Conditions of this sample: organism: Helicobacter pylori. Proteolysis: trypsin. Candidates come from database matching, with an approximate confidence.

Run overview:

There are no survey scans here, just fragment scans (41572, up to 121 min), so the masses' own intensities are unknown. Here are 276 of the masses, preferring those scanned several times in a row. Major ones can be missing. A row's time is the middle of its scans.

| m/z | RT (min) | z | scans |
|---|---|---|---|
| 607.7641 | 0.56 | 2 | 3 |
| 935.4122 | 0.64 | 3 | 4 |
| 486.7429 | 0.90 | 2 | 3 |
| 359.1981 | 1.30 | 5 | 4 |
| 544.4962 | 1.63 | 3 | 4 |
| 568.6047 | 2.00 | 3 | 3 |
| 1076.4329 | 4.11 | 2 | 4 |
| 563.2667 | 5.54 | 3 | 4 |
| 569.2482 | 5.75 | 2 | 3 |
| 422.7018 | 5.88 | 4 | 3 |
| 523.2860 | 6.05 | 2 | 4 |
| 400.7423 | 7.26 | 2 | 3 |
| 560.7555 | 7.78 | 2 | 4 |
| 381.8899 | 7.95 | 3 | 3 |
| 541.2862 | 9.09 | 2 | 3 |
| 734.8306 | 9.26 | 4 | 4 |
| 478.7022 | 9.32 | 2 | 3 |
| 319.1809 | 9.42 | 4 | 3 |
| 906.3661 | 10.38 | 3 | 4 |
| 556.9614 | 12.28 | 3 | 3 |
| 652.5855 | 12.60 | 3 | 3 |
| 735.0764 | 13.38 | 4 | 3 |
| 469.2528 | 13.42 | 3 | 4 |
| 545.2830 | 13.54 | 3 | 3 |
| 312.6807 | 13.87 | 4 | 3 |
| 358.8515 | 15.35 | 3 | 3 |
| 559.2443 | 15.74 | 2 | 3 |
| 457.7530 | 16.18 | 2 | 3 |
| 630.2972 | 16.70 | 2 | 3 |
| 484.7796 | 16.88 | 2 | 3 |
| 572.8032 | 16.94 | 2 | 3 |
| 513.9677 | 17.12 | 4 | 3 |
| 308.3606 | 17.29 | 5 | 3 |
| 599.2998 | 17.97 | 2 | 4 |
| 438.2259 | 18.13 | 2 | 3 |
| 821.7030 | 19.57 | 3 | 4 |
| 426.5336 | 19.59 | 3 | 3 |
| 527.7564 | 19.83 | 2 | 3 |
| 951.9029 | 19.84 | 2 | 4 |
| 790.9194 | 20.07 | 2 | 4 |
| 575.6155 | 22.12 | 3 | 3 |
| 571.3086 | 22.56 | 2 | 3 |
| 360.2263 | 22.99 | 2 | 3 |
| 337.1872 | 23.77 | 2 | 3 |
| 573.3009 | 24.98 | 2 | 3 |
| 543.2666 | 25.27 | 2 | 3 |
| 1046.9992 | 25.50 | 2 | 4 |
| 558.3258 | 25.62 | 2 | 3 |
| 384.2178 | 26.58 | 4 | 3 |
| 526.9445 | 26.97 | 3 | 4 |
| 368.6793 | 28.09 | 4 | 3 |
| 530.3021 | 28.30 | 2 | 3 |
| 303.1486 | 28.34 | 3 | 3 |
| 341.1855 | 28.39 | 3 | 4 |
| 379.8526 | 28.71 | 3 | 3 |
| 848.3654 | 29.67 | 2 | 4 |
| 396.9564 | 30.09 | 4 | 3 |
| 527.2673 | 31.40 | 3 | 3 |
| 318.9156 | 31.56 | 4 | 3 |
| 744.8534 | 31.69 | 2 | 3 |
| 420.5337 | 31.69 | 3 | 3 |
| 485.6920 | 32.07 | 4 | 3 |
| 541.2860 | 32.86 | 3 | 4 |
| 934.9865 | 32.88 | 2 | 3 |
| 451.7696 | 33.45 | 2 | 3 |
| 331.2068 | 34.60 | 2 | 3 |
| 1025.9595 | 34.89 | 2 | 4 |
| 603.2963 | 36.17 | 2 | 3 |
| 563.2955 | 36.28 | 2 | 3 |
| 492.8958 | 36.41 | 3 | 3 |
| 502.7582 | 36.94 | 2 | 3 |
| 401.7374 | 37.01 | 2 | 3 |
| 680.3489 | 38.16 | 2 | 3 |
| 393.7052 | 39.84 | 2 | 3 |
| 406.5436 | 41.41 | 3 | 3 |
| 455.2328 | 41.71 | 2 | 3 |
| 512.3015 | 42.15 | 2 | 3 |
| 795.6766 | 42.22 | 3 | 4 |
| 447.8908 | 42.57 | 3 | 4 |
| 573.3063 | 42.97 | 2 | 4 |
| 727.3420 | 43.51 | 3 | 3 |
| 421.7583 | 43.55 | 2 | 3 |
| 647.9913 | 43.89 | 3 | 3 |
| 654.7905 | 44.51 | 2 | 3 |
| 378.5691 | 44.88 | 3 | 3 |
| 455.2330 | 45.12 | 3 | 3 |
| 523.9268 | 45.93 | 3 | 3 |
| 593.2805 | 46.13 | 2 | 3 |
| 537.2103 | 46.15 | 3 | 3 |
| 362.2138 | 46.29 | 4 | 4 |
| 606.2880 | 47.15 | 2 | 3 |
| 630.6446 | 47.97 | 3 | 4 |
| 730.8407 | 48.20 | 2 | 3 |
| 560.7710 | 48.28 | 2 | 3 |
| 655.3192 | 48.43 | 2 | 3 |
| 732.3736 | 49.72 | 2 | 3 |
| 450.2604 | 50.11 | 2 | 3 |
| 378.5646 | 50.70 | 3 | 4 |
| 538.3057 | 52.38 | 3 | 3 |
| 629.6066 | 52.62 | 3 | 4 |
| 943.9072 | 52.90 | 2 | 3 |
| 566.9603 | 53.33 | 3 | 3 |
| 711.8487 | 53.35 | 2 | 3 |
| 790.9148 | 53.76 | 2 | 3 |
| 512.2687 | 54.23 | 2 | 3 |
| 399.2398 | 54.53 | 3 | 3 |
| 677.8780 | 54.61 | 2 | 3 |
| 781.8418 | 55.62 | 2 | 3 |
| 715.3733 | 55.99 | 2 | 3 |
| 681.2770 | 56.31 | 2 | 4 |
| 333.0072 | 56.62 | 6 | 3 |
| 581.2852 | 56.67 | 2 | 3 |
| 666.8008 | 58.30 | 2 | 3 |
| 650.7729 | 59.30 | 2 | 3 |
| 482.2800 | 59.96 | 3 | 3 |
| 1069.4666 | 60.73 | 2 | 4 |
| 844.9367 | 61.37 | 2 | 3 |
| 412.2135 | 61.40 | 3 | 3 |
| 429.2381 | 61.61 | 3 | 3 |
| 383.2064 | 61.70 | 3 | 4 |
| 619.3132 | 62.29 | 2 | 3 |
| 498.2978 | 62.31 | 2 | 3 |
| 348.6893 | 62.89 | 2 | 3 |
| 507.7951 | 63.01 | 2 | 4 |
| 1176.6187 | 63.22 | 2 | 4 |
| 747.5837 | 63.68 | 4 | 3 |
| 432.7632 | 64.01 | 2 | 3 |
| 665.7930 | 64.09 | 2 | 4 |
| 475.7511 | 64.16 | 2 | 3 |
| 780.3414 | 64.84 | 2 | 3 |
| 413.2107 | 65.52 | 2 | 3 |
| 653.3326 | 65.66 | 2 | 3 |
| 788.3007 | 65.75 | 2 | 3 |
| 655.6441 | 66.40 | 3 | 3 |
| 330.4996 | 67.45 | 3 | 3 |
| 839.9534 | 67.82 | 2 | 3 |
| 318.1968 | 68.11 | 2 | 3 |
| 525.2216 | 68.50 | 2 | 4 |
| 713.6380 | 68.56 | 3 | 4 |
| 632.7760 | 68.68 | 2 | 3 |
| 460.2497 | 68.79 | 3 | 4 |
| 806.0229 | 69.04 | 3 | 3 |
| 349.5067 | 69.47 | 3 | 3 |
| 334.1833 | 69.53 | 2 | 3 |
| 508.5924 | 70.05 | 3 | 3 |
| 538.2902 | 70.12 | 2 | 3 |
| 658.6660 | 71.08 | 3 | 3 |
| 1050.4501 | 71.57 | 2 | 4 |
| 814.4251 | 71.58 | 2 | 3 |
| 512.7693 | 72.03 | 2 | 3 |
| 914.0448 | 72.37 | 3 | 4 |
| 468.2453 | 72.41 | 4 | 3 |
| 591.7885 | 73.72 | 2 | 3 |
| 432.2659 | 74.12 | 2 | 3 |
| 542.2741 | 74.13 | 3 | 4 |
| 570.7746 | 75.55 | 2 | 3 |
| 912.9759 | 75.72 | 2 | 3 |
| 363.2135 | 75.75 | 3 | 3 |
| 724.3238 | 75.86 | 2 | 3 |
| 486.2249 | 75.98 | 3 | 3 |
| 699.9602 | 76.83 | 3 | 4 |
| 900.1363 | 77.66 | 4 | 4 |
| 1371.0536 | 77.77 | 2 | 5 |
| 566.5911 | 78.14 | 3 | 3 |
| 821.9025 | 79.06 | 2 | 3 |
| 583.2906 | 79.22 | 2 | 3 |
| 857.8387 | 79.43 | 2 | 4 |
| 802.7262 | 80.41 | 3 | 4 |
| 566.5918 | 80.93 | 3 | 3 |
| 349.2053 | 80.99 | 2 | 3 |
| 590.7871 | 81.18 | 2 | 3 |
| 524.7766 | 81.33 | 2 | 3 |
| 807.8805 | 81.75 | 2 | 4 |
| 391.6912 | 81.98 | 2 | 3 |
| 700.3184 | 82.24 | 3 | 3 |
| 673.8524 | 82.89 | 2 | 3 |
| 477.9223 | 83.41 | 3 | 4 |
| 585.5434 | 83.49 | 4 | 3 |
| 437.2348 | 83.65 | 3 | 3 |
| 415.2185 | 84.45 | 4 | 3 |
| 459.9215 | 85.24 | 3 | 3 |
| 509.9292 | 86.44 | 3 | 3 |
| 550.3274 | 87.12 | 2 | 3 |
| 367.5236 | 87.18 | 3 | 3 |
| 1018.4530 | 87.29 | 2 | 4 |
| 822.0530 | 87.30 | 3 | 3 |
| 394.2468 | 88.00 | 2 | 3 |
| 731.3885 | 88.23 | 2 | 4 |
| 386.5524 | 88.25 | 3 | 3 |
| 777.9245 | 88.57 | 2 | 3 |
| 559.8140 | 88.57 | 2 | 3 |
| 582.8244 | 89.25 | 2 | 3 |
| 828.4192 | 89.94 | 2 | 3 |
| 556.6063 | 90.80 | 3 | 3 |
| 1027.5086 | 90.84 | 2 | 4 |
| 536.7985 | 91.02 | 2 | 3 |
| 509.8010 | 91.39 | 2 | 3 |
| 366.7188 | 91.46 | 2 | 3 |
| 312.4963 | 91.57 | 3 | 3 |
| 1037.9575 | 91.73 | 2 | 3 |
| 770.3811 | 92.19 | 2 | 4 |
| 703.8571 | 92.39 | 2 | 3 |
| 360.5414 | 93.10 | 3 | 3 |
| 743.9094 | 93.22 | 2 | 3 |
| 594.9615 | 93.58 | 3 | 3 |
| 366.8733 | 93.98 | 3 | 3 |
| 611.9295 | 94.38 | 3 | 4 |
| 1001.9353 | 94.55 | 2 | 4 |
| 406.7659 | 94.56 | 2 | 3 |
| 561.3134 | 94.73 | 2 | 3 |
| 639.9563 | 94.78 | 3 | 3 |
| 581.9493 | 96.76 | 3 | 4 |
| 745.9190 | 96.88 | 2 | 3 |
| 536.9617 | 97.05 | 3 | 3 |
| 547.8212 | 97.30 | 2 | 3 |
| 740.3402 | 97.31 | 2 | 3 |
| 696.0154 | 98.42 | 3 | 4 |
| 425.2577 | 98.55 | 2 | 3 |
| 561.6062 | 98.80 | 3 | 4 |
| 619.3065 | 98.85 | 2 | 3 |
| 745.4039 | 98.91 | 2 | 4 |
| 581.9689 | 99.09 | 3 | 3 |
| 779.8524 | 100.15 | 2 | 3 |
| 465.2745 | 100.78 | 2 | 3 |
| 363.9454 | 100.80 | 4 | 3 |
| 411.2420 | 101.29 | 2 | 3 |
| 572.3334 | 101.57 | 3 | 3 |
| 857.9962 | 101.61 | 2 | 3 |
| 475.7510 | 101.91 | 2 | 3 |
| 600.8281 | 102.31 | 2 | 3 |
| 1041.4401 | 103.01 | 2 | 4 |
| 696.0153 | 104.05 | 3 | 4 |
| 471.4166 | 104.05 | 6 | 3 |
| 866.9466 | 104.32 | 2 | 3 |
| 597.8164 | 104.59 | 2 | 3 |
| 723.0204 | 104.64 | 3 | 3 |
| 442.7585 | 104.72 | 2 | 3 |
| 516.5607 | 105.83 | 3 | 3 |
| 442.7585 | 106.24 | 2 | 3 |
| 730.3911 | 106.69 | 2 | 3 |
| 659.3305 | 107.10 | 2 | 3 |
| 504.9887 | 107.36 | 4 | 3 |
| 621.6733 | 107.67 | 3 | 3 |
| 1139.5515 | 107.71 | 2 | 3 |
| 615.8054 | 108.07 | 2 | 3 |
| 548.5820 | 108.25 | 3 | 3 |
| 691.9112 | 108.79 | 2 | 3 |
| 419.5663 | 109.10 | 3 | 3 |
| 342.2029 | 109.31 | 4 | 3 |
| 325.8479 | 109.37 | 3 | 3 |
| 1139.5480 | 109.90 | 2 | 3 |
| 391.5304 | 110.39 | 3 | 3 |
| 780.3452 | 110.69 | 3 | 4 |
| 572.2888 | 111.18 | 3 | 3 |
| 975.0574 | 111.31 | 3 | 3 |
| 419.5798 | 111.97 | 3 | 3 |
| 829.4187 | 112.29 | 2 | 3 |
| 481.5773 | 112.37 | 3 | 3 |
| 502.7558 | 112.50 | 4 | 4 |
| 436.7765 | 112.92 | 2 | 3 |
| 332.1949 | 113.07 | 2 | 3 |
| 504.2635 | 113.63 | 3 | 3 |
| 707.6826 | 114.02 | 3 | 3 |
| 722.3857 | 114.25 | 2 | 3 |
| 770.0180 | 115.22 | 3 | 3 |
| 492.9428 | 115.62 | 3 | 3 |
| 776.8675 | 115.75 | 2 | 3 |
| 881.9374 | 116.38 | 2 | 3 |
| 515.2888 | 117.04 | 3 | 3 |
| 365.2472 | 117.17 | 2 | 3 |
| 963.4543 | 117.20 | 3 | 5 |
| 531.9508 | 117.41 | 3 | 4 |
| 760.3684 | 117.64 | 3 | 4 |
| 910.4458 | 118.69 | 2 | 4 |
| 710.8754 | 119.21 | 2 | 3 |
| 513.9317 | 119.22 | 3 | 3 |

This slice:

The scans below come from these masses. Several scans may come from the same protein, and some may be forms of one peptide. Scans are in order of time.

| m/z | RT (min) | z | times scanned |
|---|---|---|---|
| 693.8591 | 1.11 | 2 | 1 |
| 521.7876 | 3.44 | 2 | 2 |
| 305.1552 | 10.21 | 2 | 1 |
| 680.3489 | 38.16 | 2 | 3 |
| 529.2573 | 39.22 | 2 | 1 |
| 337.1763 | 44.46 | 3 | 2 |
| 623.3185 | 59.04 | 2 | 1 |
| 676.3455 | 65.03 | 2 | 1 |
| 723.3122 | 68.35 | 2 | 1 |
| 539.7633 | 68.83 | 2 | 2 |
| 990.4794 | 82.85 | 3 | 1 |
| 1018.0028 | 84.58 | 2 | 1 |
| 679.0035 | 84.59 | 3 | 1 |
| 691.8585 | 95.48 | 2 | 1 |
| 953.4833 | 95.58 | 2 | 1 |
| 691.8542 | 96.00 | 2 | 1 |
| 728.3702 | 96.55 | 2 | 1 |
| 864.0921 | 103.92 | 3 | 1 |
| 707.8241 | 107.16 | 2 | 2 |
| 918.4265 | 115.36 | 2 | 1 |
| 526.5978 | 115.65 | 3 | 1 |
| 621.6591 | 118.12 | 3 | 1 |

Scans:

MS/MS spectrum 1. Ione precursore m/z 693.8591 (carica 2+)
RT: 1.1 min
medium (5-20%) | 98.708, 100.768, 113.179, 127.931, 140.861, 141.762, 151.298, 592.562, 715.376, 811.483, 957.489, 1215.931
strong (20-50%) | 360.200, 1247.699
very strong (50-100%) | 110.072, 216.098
Interpretation: SQLTNQANAVQGR, probability 85%
From: Adhesin (alpA, A0PAQ8)
Matched peaks:
mz,ion
216.10,b(2)
360.20,y(3)
715.38,y(7)
957.49,y(9)

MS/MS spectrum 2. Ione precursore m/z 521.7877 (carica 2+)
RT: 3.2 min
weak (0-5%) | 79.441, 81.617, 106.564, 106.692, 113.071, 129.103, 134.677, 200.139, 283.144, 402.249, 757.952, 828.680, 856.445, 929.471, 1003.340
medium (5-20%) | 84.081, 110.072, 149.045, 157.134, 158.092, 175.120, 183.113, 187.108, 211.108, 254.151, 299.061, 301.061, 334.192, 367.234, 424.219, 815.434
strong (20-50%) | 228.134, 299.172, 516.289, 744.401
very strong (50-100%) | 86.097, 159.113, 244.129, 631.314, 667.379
Interpretation: INALN[Deamidated]NQVR, probability 98%
From: Adhesin (alpA, A0PAQ8)
Matched peaks:
mz,ion
86.10,imm L/I
158.09,y(1)-NH3
175.12,y(1)
200.14,a(2)
211.11,b(2)-NH3
228.13,b(2)
299.17,b(3)
402.25,y(3)
516.29,y(4)
631.31,y(5)
744.40,y(6)
815.43,y(7)
929.47,y(8)

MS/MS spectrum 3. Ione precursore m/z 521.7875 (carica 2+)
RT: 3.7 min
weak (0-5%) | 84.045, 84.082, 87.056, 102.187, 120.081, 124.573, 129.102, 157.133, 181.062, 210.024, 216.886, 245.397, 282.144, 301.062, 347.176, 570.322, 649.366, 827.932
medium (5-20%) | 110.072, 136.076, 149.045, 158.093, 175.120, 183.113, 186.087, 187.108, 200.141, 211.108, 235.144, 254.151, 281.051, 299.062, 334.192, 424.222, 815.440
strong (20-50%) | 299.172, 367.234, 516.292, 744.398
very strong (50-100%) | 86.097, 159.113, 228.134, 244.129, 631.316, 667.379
Same precursor as scan 2. Shared peaks include scan 2's b(2), b(3), y(1), y(4), y(5), y(6) and y(7).
Interpretation: INALN[Deamidated]NQVR, probability 98%
From: Adhesin (alpA, A0PAQ8)
Matched peaks:
mz,ion
84.05,imm Q-NH3
86.10,imm L/I
87.06,imm N
158.09,y(1)-NH3
175.12,y(1)
186.09,int NA
200.14,a(2)
211.11,b(2)-NH3
228.13,b(2)
282.14,b(3)-NH3
299.17,b(3)
516.29,y(4)
631.32,y(5)
744.40,y(6)
815.44,y(7)

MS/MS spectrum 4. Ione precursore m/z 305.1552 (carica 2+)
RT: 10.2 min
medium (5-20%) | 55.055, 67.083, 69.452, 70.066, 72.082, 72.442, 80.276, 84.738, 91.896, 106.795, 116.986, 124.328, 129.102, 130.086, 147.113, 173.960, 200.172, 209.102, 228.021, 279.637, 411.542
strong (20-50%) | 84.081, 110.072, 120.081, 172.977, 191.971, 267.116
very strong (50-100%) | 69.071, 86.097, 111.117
Interpretation: unknown

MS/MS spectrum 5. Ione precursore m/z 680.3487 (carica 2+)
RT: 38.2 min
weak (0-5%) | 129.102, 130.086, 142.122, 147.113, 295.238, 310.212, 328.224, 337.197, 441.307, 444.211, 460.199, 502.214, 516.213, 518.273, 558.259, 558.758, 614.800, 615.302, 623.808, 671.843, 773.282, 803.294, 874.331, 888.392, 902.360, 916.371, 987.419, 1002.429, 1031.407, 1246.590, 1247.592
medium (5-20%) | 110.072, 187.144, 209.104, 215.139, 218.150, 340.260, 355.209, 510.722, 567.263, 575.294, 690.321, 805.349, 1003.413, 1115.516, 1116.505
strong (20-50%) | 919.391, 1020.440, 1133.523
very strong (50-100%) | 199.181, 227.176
Interpretation: ILLTNDDGYHAK, probability 99%
From: 5'-nucleotidase SurE (surE, A0AB37UYU7)
Matched peaks:
mz,ion
110.07,imm H
129.10,y(1)-H2O
130.09,y(1)-NH3
147.11,y(1)
187.14,int LT-CO
199.18,a(2)
209.10,int HA
215.14,int LT
218.15,y(2)
227.18,b(2)
310.21,int LLT-H2O
328.22,int LLT
337.20,y(3)-H2O
340.26,b(3)
355.21,y(3)
441.31,b(4)
444.21,int LTND
460.20,y(8)²⁺
502.21,y(9)-NH3²⁺
510.72,y(9)²⁺
518.27,y(4)
567.26,y(10)²⁺
575.29,y(5)
614.80,y(11)-H2O²⁺
615.30,y(11)-H2O²⁺ 13C
623.81,y(11)²⁺
671.84,precursor-NH3²⁺
690.32,y(6)
805.35,y(7)
902.36,y(8)-NH3
919.39,y(8)
1002.43,y(9)-H2O
1003.41,y(9)-NH3
1020.44,y(9)
1115.52,y(10)-H2O
1116.51,y(10)-NH3
1133.52,y(10)

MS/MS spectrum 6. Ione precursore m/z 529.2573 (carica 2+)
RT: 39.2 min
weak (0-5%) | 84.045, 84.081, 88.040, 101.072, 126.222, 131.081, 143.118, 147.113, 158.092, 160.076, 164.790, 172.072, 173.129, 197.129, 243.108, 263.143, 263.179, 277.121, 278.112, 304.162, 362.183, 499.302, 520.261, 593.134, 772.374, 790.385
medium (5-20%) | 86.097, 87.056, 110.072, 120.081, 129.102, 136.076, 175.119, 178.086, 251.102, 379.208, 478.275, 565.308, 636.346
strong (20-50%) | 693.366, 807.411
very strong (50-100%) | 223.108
Interpretation: SYNGASVGFR, probability 99%
From: Adhesin (alpA, A0PAQ8)
Matched peaks:
mz,ion
87.06,imm N
120.08,imm F
136.08,imm Y
158.09,y(1)-NH3
172.07,int NG
175.12,y(1)
223.11,a(2)
243.11,int NGA
251.10,b(2)
278.11,int YN
304.16,int VGF
362.18,y(3)-NH3
379.21,y(3)
478.28,y(4)
565.31,y(5)
636.35,y(6)
693.37,y(7)
790.39,y(8)-NH3
807.41,y(8)

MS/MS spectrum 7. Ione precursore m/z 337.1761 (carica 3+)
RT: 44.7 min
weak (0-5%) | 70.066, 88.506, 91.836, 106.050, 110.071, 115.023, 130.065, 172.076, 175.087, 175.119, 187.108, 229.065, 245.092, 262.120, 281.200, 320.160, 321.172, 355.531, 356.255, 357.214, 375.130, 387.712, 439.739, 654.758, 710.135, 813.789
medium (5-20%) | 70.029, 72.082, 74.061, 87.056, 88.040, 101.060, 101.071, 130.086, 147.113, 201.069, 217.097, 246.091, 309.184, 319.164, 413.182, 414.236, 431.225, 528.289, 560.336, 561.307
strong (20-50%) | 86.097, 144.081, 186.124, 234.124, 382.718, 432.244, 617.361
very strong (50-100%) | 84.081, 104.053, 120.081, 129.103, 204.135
Interpretation: MNFGKLDGK, probability 99%
From: Adhesin (alpA, A0PAQ8)
Matched peaks:
mz,ion
74.06,y(1)²⁺
84.08,imm K-NH3
86.10,imm L/I
87.06,imm N
88.04,imm D
104.05,imm M
120.08,imm F
129.10,y(1)-H2O
130.09,y(1)-NH3
147.11,y(1)
186.12,y(2)-H2O
187.11,y(2)-NH3
204.14,y(2)
229.07,b(2)-NH3
234.12,int NF-CO
246.09,b(2)
262.12,int NF
309.18,y(6)²⁺
319.16,y(3)
357.21,int KLD
382.72,y(7)²⁺
414.24,y(4)-H2O
431.23,y(8)-NH3²⁺
432.24,y(4)
439.74,y(8)²⁺
560.34,y(5)
617.36,y(6)

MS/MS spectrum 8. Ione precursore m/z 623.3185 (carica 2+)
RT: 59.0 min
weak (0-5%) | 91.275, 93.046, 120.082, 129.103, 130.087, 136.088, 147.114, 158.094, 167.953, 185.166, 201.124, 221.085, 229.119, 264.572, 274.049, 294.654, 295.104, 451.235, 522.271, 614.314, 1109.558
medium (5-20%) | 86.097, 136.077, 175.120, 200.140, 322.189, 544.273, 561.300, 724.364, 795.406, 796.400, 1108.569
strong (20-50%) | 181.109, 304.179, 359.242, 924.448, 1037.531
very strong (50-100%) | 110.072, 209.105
Interpretation: HALEAYSDALR, probability 90%
From: Probable short-chain type dehydrogenase/reductase VdlC (vdlC, Q9ZKW1)
Matched peaks:
mz,ion
86.10,imm L/I
110.07,imm H
136.08,imm Y
158.09,y(1)-NH3
175.12,y(1)
181.11,a(2)
209.11,b(2)
304.18,b(3)-H2O
322.19,b(3)
359.24,y(3)
451.24,b(4)
522.27,b(5)
544.27,y(5)-NH3
561.30,y(5)
614.31,precursor-H2O²⁺
724.36,y(6)
795.41,y(7)
924.45,y(8)
1037.53,y(9)
1108.57,y(10)

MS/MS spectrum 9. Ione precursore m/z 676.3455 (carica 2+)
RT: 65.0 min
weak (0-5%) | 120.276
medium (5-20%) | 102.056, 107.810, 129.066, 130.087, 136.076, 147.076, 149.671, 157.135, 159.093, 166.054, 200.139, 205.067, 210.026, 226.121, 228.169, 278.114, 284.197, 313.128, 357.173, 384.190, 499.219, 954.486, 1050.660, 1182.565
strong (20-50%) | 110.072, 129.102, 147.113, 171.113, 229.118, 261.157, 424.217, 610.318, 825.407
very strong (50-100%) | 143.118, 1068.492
Interpretation: GIIDQSQSVYNK, probability 99%
From: Adhesin (alpA, A0PAQ8)
Matched peaks:
mz,ion
129.10,y(1)-H2O
130.09,y(1)-NH3
136.08,imm Y
143.12,a(2)
147.11,y(1)
171.11,b(2)
229.12,int ID
261.16,y(2)
278.11,int YN
284.20,b(3)
357.17,int IDQ
424.22,y(3)
610.32,y(5)
825.41,y(7)
1068.49,y(9)

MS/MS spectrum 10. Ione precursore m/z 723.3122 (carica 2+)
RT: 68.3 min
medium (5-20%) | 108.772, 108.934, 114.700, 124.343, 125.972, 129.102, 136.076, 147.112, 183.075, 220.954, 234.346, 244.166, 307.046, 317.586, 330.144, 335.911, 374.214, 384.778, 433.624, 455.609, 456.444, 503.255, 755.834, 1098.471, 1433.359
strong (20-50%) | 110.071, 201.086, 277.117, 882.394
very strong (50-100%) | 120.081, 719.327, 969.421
Interpretation: EAFESYTDEAQR, probability 99%
From: DUF262 domain-containing protein (HG562_03755, A0AAE7PFP3)
Matched peaks:
mz,ion
120.08,imm F
136.08,imm Y
183.08,b(2)-H2O
201.09,b(2)
277.12,int FE
330.14,b(3)-H2O
374.21,y(3)
503.26,y(4)
719.33,y(6)
882.39,y(7)
969.42,y(8)
1098.47,y(9)

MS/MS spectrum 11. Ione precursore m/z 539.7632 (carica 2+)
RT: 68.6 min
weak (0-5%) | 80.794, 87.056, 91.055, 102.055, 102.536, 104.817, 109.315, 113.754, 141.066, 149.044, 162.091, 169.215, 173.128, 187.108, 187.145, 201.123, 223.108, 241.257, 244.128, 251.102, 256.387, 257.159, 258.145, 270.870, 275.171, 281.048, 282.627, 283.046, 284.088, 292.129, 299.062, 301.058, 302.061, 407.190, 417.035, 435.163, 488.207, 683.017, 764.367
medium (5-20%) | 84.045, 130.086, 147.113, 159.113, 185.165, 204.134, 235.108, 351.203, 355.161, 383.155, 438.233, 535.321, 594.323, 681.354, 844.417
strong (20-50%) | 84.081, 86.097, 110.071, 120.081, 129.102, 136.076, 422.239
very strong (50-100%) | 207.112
Interpretation: SFYSGVYQK, probability 99%
From: Probable short-chain type dehydrogenase/reductase VdlC (vdlC, Q9ZKW1)
Matched peaks:
mz,ion
84.05,imm Q-NH3
84.08,imm K-NH3
120.08,imm F
129.10,y(1)-H2O
130.09,y(1)-NH3
136.08,imm Y
147.11,y(1)
207.11,a(2)
223.11,int YS-CO
235.11,b(2)
244.13,int SGV
251.10,int YS
257.16,y(2)-H2O
258.15,y(2)-NH3
275.17,y(2)
292.13,int YQ
407.19,int YSGV
438.23,y(3)
594.32,y(5)
681.35,y(6)
844.42,y(7)

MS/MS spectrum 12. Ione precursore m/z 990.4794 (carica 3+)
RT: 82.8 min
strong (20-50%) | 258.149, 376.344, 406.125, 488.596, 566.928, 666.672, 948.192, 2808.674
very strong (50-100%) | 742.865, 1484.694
Interpretation: not identified

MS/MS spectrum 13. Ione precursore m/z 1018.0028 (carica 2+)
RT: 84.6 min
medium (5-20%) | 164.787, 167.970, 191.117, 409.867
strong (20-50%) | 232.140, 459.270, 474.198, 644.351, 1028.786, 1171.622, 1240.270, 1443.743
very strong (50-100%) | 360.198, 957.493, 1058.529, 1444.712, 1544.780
Interpretation: AFNSATGSQLTNQANAVQGR, probability 90%
From: Adhesin (alpA, A0PAQ8)
Matched peaks:
mz,ion
191.12,a(2)
232.14,y(2)
360.20,y(3)
459.27,y(4)
474.20,b(5)-NH3
644.35,y(6)
957.49,y(9)
1058.53,y(10)
1171.62,y(11)
1443.74,y(14)
1544.78,y(15)

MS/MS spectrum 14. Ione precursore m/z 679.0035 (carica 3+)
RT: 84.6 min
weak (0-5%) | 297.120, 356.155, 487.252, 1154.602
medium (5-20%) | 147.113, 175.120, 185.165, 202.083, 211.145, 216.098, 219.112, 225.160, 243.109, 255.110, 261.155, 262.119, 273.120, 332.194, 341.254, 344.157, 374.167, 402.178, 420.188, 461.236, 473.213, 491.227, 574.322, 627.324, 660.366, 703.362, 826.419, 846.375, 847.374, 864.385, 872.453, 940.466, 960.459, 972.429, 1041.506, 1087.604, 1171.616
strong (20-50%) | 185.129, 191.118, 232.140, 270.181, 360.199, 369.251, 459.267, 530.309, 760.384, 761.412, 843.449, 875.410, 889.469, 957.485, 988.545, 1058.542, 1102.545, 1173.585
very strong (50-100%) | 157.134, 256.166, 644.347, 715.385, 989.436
Same neutral mass as scan 13, in a different charge state and at about the same time. Recurring here: scan 13's y(2), y(3), y(4), y(6), y(9), y(10) and y(11).
Interpretation: AFNSATGSQLTNQANAVQGR, probability 99%
From: Adhesin (alpA, A0PAQ8)
Matched peaks:
mz,ion
175.12,y(1)
191.12,a(2)
202.08,int NS
216.10,int SQ
219.11,b(2)
232.14,y(2)
243.11,int NQ
255.11,int NSA-H2O
262.12,int FN
273.12,int NSA
344.16,int TNQ
360.20,y(3)
374.17,int NSAT
402.18,b(4)-H2O
420.19,b(4)
459.27,y(4)
473.21,b(5)-H2O
491.23,b(5)
530.31,y(5)
627.32,y(6)-NH3
644.35,y(6)
715.39,y(7)
826.42,y(8)-NH3
843.45,y(8)
846.38,b(9)-H2O
864.39,b(9)
940.47,y(9)-NH3
957.49,y(9)
1041.51,y(10)-NH3
1058.54,y(10)
1154.60,y(11)-NH3
1171.62,y(11)

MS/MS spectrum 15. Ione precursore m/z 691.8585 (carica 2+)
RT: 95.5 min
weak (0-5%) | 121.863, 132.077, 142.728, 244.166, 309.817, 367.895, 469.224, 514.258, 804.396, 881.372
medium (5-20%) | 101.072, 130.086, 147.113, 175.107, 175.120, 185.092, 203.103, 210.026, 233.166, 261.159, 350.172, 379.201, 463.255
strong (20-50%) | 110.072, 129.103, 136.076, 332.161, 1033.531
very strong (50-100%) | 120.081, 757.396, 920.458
Interpretation: TTFIYPNSNAVR, probability 90%
From: a variant or close relative of Sua5 YciO YrdC YwlC family protein (HG562_04615, A0AAE7PBC3)
Matched peaks:
mz,ion
120.08,imm F
136.08,imm Y
175.11,a(2)
175.12,y(1)
185.09,b(2)-H2O
203.10,b(2)
233.17,int FI-CO
261.16,int FI
332.16,b(3)-H2O
350.17,b(3)
379.20,y(7)²⁺
463.26,b(4)
757.40,y(7)
920.46,y(8)

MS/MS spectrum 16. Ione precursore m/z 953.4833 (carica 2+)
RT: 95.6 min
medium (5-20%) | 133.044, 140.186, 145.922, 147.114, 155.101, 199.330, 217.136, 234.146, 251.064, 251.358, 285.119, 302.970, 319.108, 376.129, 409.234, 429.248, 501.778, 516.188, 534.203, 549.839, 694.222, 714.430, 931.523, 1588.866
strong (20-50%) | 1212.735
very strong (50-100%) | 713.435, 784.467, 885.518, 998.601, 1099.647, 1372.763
Interpretation: SAC[Carbamidomethyl]SQC[Carbamidomethyl]ITITAPLRAEK, probability 99%
From: 5'-nucleotidase SurE (surE, A0AB37UYU7)
Matched peaks:
mz,ion
133.04,imm C(cam)
147.11,y(1)
319.11,b(3)
376.13,int C[Carbamidomethyl]SQ
516.19,b(5)-H2O
534.20,b(5)
694.22,b(6)
713.44,y(6)
784.47,y(7)
885.52,y(8)
998.60,y(9)
1099.65,y(10)
1212.74,y(11)
1372.76,y(12)

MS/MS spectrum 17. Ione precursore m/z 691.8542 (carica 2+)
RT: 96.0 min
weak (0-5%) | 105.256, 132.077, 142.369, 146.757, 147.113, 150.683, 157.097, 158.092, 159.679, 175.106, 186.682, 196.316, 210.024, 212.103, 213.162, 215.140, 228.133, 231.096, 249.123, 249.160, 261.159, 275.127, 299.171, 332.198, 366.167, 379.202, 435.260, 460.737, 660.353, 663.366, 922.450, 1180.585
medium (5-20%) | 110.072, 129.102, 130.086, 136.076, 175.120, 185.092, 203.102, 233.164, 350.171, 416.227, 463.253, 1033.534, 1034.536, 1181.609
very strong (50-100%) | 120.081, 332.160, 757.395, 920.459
The same precursor as scan 15. Shared peaks include that scan's b(2), b(3), b(4), y(1), y(7), y(7)²⁺ and y(8).
Interpretation: TTFIYPNSNAVR, probability 99%
From: a variant or close relative of Sua5 YciO YrdC YwlC family protein (HG562_04615, A0AAE7PBC3)
Matched peaks:
mz,ion
120.08,imm F
136.08,imm Y
158.09,y(1)-NH3
175.11,a(2)
175.12,y(1)
185.09,b(2)-H2O
203.10,b(2)
212.10,int PN
233.16,int FI-CO
249.12,int TF
261.16,int FI
332.16,b(3)-H2O
350.17,b(3)
379.20,y(7)²⁺
435.26,a(4)
460.74,y(8)²⁺
463.25,b(4)
660.35,y(6)
757.40,y(7)
920.46,y(8)
1033.53,y(9)
1034.54,y(9) 13C

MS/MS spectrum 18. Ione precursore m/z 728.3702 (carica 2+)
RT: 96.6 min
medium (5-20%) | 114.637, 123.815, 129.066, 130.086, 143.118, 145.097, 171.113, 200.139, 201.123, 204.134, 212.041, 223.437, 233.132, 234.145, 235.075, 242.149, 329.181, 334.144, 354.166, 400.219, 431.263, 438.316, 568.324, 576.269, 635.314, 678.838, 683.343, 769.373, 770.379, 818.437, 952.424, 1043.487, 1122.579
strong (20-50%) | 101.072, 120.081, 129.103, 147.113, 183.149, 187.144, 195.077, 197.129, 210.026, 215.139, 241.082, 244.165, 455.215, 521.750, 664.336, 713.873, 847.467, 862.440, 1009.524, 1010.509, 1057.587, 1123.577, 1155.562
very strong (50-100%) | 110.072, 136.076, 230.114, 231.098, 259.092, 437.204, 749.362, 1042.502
Interpretation: VSM[Oxidation]LFLGHYSASK, probability 99%
From: Probable short-chain type dehydrogenase/reductase VdlC (vdlC, Q9ZKW1)
Matched peaks:
mz,ion
110.07,imm H
120.08,imm F
129.10,y(1)-H2O
130.09,y(1)-NH3
136.08,imm Y
147.11,y(1)
234.15,y(2)
334.14,b(3)
431.26,int LFLG
635.31,y(11)²⁺
678.84,y(12)²⁺
749.36,y(7)
862.44,y(8)
1009.52,y(9)
1122.58,y(10)
1123.58,y(10) 13C

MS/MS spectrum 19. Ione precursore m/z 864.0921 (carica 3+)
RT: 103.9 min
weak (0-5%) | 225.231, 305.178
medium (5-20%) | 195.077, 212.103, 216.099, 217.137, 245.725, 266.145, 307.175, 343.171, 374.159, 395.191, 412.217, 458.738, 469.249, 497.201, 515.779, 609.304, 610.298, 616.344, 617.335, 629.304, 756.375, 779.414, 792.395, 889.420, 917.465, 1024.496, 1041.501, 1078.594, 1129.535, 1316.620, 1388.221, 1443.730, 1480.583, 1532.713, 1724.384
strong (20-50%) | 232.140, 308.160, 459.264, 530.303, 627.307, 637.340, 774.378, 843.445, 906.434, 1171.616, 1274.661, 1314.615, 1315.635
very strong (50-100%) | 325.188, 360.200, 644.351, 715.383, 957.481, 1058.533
Relative to scan 13, the neutral mass is about 555.26 Da heavier. Recurring here: scan 13's y(2), y(3), y(4), y(6), y(9), y(10), y(11) and y(14).
Interpretation: NPISGSAFNSATGSQLTNQANAVQGR, probability 99%
From: Adhesin (alpA, A0PAQ8)
Matched peaks:
mz,ion
195.08,b(2)-NH3
212.10,b(2)
216.10,int SQ
232.14,y(2)
307.18,b(3)-H2O
308.16,b(3)-NH3
325.19,b(3)
343.17,y(3)-NH3
360.20,y(3)
395.19,b(4)-NH3
412.22,b(4)
459.26,y(4)
469.25,b(5)
530.30,y(5)
609.30,b(7)-H2O
627.31,b(7)
644.35,y(6)
715.38,y(7)
756.38,b(8)-H2O
774.38,b(8)
843.45,y(8)
957.48,y(9)
1041.50,y(10)-NH3
1058.53,y(10)
1129.54,b(12)-H2O
1171.62,y(11)
1443.73,y(14)
1532.71,b(16)

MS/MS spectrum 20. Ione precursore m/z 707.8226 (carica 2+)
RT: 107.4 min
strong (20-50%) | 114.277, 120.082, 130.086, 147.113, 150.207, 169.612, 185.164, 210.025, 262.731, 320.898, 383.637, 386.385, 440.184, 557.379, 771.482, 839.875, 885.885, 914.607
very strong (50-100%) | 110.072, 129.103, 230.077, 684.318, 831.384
Interpretation: no confident match

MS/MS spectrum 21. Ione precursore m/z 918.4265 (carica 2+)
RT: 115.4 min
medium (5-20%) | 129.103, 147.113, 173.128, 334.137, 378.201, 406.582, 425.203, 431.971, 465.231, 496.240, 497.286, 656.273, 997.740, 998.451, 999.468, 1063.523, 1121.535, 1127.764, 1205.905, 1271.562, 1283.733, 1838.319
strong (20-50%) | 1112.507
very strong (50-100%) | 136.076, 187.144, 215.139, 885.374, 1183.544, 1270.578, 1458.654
Interpretation: TLYSTSANLTQC[Carbamidomethyl]AYDK, probability 99%
From: Sua5 YciO YrdC YwlC family protein (HG562_04615, A0AAE7PBC3)
Matched peaks:
mz,ion
129.10,y(1)-H2O
136.08,imm Y
147.11,y(1)
187.14,a(2)
215.14,b(2)
378.20,b(3)
425.20,y(3)
465.23,b(4)
496.24,y(4)
656.27,y(5)
885.37,y(7)
998.45,y(8)
1112.51,y(9)
1183.54,y(10)
1270.58,y(11)
1458.65,y(13)

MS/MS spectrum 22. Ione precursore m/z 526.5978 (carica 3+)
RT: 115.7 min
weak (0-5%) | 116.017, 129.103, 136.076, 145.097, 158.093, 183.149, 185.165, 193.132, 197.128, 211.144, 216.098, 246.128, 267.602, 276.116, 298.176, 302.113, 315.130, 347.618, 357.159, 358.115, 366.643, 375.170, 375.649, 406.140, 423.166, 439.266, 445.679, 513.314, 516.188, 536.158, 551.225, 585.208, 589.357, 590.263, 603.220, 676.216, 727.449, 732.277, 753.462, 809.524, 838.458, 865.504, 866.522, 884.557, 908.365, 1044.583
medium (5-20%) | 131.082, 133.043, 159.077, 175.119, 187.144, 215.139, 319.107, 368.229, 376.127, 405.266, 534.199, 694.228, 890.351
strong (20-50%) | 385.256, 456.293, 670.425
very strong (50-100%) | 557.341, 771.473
Compared with scan 16, the neutral mass is about 328.18 Da lighter. Recurring here: that scan's b(3), b(5) and b(6). Shifted by that mass: scan 16's y(6) to 385.26 (y(3) here), y(7) to 456.29 (y(4) here), y(8) to 557.34 (y(5) here), y(9) to 670.43 (y(6) here), y(10) to 771.47 (y(7) here).
Interpretation: SAC[Carbamidomethyl]SQC[Carbamidomethyl]ITITAPLR, probability 99%
From: 5'-nucleotidase SurE (surE, A0AB37UYU7)
Matched peaks:
mz,ion
131.08,a(2)
133.04,imm C(cam)
158.09,y(1)-NH3
159.08,b(2)
175.12,y(1)
183.15,int PL-CO
187.14,int IT-CO
193.13,y(3)²⁺
197.13,int IT-H2O
211.14,int PL
215.14,int IT
216.10,int SQ
319.11,b(3)
357.16,int C[Carbamidomethyl]IT-H2O
368.23,y(3)-NH3
375.17,int C[Carbamidomethyl]IT
376.13,int C[Carbamidomethyl]SQ
385.26,y(3)
406.14,b(4)
439.27,y(4)-NH3
456.29,y(4)
516.19,b(5)-H2O
534.20,b(5)
536.16,int C[Carbamidomethyl]SQC[Carbamidomethyl]
557.34,y(5)
670.43,y(6)
676.22,b(6)-H2O
694.23,b(6)
753.46,y(7)-H2O
771.47,y(7)
884.56,y(8)
890.35,b(8)-H2O
908.37,b(8)
1044.58,y(9)

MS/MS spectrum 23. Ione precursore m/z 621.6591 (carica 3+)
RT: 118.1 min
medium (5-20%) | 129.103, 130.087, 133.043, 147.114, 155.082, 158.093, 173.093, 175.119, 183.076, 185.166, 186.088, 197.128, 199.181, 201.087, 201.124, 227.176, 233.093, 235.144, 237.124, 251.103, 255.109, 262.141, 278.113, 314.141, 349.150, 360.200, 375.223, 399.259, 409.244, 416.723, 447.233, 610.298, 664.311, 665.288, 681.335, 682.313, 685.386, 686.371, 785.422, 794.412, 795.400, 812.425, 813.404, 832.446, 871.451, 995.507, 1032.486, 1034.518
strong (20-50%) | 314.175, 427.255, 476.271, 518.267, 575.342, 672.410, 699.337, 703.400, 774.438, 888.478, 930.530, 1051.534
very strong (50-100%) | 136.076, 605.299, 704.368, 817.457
Interpretation: ANQLSNALYNAQVTLDK, probability 99%
From: Adhesin (alpA, A0PAQ8)
Matched peaks:
mz,ion
129.10,y(1)-H2O
130.09,y(1)-NH3
136.08,imm Y
147.11,y(1)
158.09,a(2)
186.09,b(2)
201.12,int LS
262.14,y(2)
278.11,int YN
314.14,b(3)
349.15,int YNA
375.22,y(3)
476.27,y(4)
575.34,y(5)
610.30,b(6)-H2O
681.34,b(7)-H2O
682.31,b(7)-NH3
685.39,y(6)-H2O
686.37,y(6)-NH3
699.34,b(7)
703.40,y(6)
774.44,y(7)
794.41,b(8)-H2O
795.40,b(8)-NH3
812.43,b(8)
871.45,y(8)-NH3
888.48,y(8)
1034.52,y(9)-NH3
1051.53,y(9)
Likely interfering peptide: EALLIVSASGGAR (2+, m/z 622.35): y(1) 175.12, b(2) 201.09, y(4) 360.20, b(4) 427.26, y(5) 447.23, y(6) 518.27, y(7) 605.30, y(8) 704.37, y(9) 817.46, y(10) 930.53

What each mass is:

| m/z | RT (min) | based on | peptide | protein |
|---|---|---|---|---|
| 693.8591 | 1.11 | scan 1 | SQLTNQANAVQGR | alpA |
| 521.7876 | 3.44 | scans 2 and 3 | INALN[Deamidated]NQVR | alpA |
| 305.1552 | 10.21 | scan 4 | unknown | - |
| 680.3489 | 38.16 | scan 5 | ILLTNDDGYHAK | surE |
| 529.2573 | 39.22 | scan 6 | SYNGASVGFR | alpA |
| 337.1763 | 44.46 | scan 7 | MNFGKLDGK | alpA |
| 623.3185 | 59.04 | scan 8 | HALEAYSDALR | vdlC |
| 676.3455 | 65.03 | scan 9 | GIIDQSQSVYNK | alpA |
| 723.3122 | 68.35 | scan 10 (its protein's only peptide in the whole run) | EAFESYTDEAQR | DUF262 domain-containing protein (A0AAE7PFP3) (rests on one peptide) |
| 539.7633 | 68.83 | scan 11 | SFYSGVYQK | vdlC |
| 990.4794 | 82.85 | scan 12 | unknown | - |
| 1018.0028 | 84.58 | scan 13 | AFNSATGSQLTNQANAVQGR | alpA |
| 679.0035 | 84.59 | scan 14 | AFNSATGSQLTNQANAVQGR | alpA |
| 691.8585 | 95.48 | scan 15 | TTFIYPNSNAVR | a variant or close relative of Sua5 YciO YrdC YwlC family protein (A0AAE7PBC3) |
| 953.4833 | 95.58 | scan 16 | SAC[Carbamidomethyl]SQC[Carbamidomethyl]ITITAPLRAEK | surE |
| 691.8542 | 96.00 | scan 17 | TTFIYPNSNAVR | a variant or close relative of Sua5 YciO YrdC YwlC family protein (A0AAE7PBC3) |
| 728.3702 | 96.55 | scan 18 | VSM[Oxidation]LFLGHYSASK | vdlC |
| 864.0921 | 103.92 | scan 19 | NPISGSAFNSATGSQLTNQANAVQGR | alpA |
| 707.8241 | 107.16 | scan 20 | unknown | - |
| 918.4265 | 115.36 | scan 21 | TLYSTSANLTQC[Carbamidomethyl]AYDK | Sua5 YciO YrdC YwlC family protein (A0AAE7PBC3) |
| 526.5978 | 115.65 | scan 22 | SAC[Carbamidomethyl]SQC[Carbamidomethyl]ITITAPLR | surE |
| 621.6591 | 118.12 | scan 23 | ANQLSNALYNAQVTLDK | alpA |

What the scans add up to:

- Scans 1, 2, 3, 6, 7, 9, 13, 14, 19 and 23: 8 peptides of Adhesin (alpA, A0PAQ8). These scans cover residues 264-275, 279-330, 377-386 and 463-471 of its 517 residues.
- Scans 5, 16 and 22: 3 peptides of 5'-nucleotidase SurE (surE, A0AB37UYU7). These scans cover residues 4-15 and 40-56 of its 267 residues.
- Scans 8, 11 and 18: 3 peptides of Probable short-chain type dehydrogenase/reductase VdlC (vdlC, Q9ZKW1). These scans cover residues 134-157 and 203-211 of its 271 residues.
- Scans 15, 17 and 21: 2 peptides of Sua5 YciO YrdC YwlC family protein (HG562_04615, A0AAE7PBC3) or of its close relatives.